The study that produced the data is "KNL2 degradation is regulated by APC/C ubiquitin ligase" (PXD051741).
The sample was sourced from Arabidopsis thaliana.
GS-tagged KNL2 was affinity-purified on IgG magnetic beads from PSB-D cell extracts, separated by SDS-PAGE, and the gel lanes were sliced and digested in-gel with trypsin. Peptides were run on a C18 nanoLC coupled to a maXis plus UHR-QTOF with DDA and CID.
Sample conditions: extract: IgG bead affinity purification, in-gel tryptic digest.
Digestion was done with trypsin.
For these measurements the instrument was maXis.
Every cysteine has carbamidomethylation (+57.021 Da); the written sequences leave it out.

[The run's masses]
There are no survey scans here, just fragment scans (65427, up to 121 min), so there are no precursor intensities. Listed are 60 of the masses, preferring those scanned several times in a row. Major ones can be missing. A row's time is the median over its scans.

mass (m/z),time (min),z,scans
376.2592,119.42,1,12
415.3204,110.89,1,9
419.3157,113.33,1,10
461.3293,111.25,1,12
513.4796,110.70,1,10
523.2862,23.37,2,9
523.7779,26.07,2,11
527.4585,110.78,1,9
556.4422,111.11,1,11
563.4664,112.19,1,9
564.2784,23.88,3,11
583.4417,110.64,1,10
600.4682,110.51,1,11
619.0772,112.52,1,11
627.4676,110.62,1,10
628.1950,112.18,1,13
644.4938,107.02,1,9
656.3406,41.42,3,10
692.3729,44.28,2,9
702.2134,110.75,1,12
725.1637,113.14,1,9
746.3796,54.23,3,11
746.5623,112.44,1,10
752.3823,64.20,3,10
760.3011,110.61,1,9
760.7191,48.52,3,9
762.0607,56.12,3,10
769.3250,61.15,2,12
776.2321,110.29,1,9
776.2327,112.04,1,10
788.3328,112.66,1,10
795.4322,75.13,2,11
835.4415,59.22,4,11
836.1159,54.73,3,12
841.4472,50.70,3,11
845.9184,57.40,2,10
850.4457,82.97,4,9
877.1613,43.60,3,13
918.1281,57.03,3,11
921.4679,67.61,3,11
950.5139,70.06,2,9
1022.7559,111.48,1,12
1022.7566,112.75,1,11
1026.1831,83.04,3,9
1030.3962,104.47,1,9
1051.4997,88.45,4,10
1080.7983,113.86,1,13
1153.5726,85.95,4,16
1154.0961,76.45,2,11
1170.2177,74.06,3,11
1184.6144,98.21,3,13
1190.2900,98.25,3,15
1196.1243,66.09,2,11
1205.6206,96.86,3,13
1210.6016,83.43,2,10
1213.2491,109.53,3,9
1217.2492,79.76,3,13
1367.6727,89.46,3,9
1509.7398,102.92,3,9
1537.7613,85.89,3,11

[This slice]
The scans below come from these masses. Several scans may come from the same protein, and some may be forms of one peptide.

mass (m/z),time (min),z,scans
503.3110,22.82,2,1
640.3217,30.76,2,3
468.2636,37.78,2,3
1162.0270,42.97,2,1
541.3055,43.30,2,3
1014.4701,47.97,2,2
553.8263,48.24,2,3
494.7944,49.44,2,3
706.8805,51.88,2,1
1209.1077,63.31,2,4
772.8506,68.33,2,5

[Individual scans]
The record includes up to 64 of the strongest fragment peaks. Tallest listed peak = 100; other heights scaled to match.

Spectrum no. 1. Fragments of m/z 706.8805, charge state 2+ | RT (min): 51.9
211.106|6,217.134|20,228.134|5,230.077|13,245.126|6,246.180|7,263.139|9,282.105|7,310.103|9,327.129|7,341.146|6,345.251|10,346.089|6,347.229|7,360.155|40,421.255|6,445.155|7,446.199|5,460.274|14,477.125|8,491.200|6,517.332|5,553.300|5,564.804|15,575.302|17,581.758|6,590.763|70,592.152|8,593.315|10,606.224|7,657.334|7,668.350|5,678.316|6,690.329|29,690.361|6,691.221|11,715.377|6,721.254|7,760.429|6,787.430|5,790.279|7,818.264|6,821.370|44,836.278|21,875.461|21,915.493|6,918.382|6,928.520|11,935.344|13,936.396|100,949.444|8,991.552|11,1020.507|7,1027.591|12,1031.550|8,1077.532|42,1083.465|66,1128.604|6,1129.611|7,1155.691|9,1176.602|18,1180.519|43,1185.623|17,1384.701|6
Suggested sequence: NLGPGVDGWAVSLK
Chance of being right: 90%
Source protein: ADP,ATP carrier protein 2, chloroplastic (AATP2, P92935) (or a close relative)
Explained peaks: 347.229 y3 | 517.332 y5 | 760.429 y7 | 875.461 y8 | 1031.550 y10 | 1128.604 y11 | 564.804 y11++ | 1185.623 y12 | 593.315 y12++ | 228.134 b2 | 211.106 b2-NH3 | 949.444 b10-H2O | 1129.611 y11 isotope
Another precursor seems to contribute: DNPFDMDDDVVK (2+, m/z 705.30): 230.077 b2 | 246.180 y2 | 327.129 b3 | 345.251 y3 | 460.274 y4 | 575.302 y5 | 690.329 y6 | 821.370 y7 | 936.396 y8 | 1083.465 y9 | 1180.519 y10

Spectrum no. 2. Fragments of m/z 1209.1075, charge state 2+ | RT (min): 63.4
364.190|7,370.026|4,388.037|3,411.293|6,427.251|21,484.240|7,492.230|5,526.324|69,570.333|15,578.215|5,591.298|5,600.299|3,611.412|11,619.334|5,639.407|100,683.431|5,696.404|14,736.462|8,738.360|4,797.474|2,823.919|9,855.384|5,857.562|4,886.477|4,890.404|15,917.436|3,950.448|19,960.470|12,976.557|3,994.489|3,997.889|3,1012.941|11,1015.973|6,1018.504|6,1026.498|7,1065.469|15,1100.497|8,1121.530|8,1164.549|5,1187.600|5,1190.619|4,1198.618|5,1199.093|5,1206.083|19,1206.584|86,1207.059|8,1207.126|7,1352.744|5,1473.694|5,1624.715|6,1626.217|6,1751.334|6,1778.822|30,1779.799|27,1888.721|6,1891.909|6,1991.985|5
Suggested sequence: DVLVVIPTSSNQVDPDFVESEK
Chance of being right: 90%
Source protein: Bifunctional aspartokinase/homoserine dehydrogenase 1, chloroplastic (AKHSDH1, Q9SA18)
Explained peaks: 492.230 y4 | 591.298 y5 | 738.360 y6 | 950.448 y8 | 1065.469 y9 | 1164.549 y10 | 1778.822 y16 | 1891.909 y17 | 427.251 b4 | 526.324 b5 | 639.407 b6 | 736.462 b7 | 1352.744 b13 | 611.412 a6

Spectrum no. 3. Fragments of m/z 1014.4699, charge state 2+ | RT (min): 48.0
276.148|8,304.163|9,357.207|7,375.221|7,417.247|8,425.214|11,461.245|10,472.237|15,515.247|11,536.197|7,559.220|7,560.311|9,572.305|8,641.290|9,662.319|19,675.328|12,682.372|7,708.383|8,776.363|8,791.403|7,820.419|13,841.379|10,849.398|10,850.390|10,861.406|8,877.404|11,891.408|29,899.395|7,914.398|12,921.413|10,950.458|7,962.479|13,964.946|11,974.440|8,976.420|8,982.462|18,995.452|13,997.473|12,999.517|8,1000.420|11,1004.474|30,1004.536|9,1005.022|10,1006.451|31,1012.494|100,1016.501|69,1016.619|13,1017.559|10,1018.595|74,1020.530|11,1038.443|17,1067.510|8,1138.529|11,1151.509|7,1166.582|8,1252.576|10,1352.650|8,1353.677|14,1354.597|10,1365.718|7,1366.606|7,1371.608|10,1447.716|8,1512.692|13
Suggested sequence: SLEGQFNTLM[Oxidation]SEEELER
Chance of being right: 99%
Source protein: ADP,ATP carrier protein 2, chloroplastic (AATP2, P92935)
Explained peaks: 304.163 y2 | 417.247 y3 | 675.328 y5 | 891.408 y7 | 1038.443 y8 | 1151.509 y9 | 1252.576 y10 | 1366.606 y11 | 914.398 y15++ | 515.247 b5 | 662.319 b6 | 776.363 b7 | 877.404 b8 | 974.440 y8-CH4SO | 841.379 y14-NH3++ | 982.462 precursor-CH4SO++

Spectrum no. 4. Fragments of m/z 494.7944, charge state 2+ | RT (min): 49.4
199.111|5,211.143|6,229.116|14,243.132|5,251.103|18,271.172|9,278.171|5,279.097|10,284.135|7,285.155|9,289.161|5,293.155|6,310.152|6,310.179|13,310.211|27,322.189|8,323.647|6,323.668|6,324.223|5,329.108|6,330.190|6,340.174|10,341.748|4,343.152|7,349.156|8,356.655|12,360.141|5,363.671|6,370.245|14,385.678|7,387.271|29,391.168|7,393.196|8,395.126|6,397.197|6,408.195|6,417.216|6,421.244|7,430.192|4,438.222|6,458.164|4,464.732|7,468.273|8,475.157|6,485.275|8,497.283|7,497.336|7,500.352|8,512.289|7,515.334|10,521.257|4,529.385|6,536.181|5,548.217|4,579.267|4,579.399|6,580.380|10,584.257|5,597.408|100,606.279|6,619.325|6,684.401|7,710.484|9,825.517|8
Suggested sequence: YDIPIVIR
Chance of being right: 99%
Source protein: Bifunctional aspartokinase/homoserine dehydrogenase 1, chloroplastic (AKHSDH1, Q9SA18)
Explained peaks: 387.271 y3 | 500.352 y4 | 597.408 y5 | 710.484 y6 | 825.517 y7 | 279.097 b2 | 271.172 y2-NH3 | 370.245 y3-NH3 | 580.380 y5-NH3 | 251.103 a2 | 310.211 int(PIV)

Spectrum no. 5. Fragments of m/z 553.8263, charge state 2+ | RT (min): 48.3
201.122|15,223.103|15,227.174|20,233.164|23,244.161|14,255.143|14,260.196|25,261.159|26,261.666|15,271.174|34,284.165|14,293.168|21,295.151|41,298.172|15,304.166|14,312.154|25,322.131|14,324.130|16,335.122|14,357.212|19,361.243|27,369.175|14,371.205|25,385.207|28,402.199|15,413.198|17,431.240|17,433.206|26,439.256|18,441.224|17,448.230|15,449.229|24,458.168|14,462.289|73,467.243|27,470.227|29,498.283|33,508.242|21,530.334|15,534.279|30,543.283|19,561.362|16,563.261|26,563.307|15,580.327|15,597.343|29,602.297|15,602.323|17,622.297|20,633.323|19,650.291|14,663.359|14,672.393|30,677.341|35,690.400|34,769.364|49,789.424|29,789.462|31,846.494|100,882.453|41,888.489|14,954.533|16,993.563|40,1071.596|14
Suggested sequence: IFGVEVTTLK
Chance of being right: 99%
Source protein: ADP,ATP carrier protein 2, chloroplastic (AATP2, P92935)
Explained peaks: 260.196 y2 | 361.243 y3 | 462.289 y4 | 561.362 y5 | 690.400 y6 | 789.462 y7 | 846.494 y8 | 993.563 y9 | 261.159 b2 | 672.393 y6-H2O | 233.164 a2 | 304.166 int(FGV) | 385.207 int(GVEV) | 433.206 int(FGVE)

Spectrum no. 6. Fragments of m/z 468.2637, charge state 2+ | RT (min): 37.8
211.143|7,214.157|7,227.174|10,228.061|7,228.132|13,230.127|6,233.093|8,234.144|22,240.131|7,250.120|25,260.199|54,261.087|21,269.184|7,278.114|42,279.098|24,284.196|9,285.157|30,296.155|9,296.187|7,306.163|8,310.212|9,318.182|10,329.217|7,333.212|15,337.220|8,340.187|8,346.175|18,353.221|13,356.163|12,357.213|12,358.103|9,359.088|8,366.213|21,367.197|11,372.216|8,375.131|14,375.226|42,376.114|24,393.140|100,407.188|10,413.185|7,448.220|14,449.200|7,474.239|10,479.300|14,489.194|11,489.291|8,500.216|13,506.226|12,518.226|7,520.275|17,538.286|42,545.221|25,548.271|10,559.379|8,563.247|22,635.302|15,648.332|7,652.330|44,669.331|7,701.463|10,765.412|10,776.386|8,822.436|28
Suggested sequence: LNGIYDIK
Chance of being right: 99%
Source protein: N-acetyl-D-glucosamine kinase (AXX17_ATUG04420, A0A178U7M8)
Explained peaks: 260.199 y2 | 375.226 y3 | 538.286 y4 | 822.436 y7 | 228.132 b2 | 285.157 b3 | 357.213 y3-H2O | 520.275 y4-H2O | 448.220 int(NGIY)

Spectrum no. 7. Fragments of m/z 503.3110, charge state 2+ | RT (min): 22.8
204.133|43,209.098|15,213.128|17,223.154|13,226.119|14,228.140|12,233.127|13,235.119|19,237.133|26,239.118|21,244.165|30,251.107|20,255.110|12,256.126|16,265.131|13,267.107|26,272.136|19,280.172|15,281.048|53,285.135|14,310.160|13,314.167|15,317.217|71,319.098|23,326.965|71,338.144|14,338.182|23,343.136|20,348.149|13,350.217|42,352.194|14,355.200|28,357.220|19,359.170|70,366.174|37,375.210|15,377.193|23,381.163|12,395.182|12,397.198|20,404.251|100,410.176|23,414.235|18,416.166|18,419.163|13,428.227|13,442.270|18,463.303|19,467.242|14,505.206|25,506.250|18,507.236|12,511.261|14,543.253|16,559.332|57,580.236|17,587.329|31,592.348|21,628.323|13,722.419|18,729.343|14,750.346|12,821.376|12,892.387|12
Suggested sequence: not identified

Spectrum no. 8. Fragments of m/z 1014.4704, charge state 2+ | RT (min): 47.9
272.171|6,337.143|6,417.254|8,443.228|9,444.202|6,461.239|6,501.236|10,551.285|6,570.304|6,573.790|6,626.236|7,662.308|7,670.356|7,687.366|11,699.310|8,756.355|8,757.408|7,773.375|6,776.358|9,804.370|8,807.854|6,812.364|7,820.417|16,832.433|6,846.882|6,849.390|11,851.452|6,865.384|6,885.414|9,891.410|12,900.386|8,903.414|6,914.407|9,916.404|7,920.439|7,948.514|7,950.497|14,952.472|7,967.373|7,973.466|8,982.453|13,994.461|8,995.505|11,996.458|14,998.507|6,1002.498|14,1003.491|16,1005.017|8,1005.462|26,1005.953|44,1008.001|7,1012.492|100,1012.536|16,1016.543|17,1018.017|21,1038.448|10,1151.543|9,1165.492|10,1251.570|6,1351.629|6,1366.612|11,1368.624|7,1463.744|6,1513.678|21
Same precursor as scan 3 and at about the same time. Recurring here: that scan's b6, b7, y7, y8, y11 and y15++.
Suggested sequence: SLEGQFNTLM[Oxidation]SEEELER
Chance of being right: 90%
Source protein: ADP,ATP carrier protein 2, chloroplastic (AATP2, P92935)
Explained peaks: 804.370 y6 | 891.410 y7 | 1038.448 y8 | 1151.543 y9 | 1366.612 y11 | 1513.678 y12 | 914.407 y15++ | 662.308 b6 | 776.358 b7 | 812.364 y13-H2O++ | 973.466 b9-NH3 | 1005.462 precursor-H2O++ | 1005.953 precursor-NH3++

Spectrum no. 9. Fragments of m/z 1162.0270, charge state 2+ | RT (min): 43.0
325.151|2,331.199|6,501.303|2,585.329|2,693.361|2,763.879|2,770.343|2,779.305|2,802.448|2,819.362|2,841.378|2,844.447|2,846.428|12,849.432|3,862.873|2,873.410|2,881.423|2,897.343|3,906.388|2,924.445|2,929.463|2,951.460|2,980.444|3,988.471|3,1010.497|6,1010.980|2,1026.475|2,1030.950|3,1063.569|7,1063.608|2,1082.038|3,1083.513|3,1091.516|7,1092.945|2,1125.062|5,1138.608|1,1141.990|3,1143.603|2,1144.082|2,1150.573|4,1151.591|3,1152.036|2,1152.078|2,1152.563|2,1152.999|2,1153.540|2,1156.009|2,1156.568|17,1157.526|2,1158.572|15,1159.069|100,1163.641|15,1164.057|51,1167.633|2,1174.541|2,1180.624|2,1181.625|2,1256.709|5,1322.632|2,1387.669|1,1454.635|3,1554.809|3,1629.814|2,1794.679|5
Suggested sequence: AEAAAAGGGNVFDEGDTAAM[Oxidation]AVSPK
Chance of being right: 60%
Source protein: ADP,ATP carrier protein 2, chloroplastic (AATP2, P92935), if the peptide is right
Explained peaks: 331.199 y3 | 501.303 y5 | 1454.635 y14 | 1026.475 y22++ | 770.343 b10 | 988.471 y10-H2O | 1174.541 y12-H2O | 325.151 b4-H2O

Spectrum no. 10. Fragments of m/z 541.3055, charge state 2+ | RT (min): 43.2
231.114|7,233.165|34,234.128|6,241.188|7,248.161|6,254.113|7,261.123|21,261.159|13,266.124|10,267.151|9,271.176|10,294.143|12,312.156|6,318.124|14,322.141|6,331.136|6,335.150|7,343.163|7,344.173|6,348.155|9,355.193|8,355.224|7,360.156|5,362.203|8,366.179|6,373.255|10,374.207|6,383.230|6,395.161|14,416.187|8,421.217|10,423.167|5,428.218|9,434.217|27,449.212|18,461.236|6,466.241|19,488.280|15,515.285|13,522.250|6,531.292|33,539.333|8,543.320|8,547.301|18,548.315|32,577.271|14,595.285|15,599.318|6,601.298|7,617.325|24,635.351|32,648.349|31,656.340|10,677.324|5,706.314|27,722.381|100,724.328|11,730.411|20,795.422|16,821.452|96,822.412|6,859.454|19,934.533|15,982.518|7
Suggested sequence: FLVSSPYIR
Chance of being right: 99%
Source protein: ADP,ATP carrier protein 2, chloroplastic (AATP2, P92935) (or a close relative)
Explained peaks: 548.315 y4 | 635.351 y5 | 722.381 y6 | 821.452 y7 | 934.533 y8 | 261.159 b2 | 271.176 y2-NH3 | 531.292 y4-NH3 | 233.165 a2 | 348.155 int(SPY) | 374.207 int(PYI) | 461.236 int(SPYI)
Another precursor seems to contribute: ESIHQEVFTLVCR (3+, m/z 539.94): 335.150 y2 | 434.217 y3 | 547.301 y4 | 595.285 b5 | 648.349 y5 | 724.328 b6

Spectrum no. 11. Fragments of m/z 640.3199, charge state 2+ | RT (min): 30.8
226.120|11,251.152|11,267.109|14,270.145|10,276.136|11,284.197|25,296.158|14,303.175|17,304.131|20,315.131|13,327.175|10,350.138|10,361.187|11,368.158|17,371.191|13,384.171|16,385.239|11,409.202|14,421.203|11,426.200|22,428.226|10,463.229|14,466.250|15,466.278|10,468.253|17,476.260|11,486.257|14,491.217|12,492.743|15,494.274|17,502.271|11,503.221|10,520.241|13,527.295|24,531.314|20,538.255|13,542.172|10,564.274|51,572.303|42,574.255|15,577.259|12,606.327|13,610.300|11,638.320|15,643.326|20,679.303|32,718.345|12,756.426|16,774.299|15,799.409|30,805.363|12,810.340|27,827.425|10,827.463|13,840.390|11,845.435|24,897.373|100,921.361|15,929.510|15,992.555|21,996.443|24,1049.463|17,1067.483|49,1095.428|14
Suggested sequence: VIAVSMDTGGSSR
Chance of being right: 99%
Source protein: Vacuolar membrane protease (At5g20655, Q0WVZ7)
Explained peaks: 463.229 y5 | 564.274 y6 | 679.303 y7 | 810.340 y8 | 897.373 y9 | 996.443 y10 | 1067.483 y11 | 284.197 b3 | 1049.463 y11-H2O | 799.409 b8-H2O

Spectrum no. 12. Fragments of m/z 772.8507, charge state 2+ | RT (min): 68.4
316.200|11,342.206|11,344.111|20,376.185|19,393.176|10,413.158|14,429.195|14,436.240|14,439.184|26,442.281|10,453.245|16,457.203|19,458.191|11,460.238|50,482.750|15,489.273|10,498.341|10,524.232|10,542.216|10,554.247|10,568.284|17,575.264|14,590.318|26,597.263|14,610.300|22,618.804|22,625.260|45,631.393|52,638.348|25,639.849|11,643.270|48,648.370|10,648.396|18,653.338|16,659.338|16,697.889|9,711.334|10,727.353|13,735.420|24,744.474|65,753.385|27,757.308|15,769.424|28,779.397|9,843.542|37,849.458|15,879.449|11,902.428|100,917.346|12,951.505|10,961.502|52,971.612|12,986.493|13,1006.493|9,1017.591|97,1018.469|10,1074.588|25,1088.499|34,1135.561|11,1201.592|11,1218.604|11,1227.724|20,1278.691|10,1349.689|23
Suggested sequence: not identified

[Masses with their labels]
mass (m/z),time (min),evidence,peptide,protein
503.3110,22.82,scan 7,not assigned,-
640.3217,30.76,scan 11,VIAVSMDTGGSSR,Vacuolar membrane protease (Q0WVZ7)
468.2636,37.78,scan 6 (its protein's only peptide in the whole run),LNGIYDIK,N-acetyl-D-glucosamine kinase (A0A178U7M8) (rests on one peptide)
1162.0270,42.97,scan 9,AEAAAAGGGNVFDEGDTAAM[Oxidation]AVSPK (uncertain),"AATP2, if the peptide is right"
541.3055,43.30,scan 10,FLVSSPYIR,AATP2 (or a close relative)
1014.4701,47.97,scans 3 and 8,SLEGQFNTLM[Oxidation]SEEELER,AATP2
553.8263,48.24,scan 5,IFGVEVTTLK,AATP2
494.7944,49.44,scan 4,YDIPIVIR,AKHSDH1
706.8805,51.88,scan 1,NLGPGVDGWAVSLK,AATP2 (or a close relative)
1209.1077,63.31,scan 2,DVLVVIPTSSNQVDPDFVESEK,AKHSDH1
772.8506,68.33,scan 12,not assigned,-

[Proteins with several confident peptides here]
- Scans 1, 3, 5, 8 and 10: 4 peptides of ADP,ATP carrier protein 2, chloroplastic (AATP2, P92935). These scans cover residues 102-111, 298-311, 358-366 and 566-582 of its 618 residues. 2 of the peptides could also come from a close relative. Scan 9 may belong here too.
- Scans 2 and 4: 2 peptides of Bifunctional aspartokinase/homoserine dehydrogenase 1, chloroplastic (AKHSDH1, Q9SA18). These scans cover residues 232-253 and 358-365 of its 911 residues.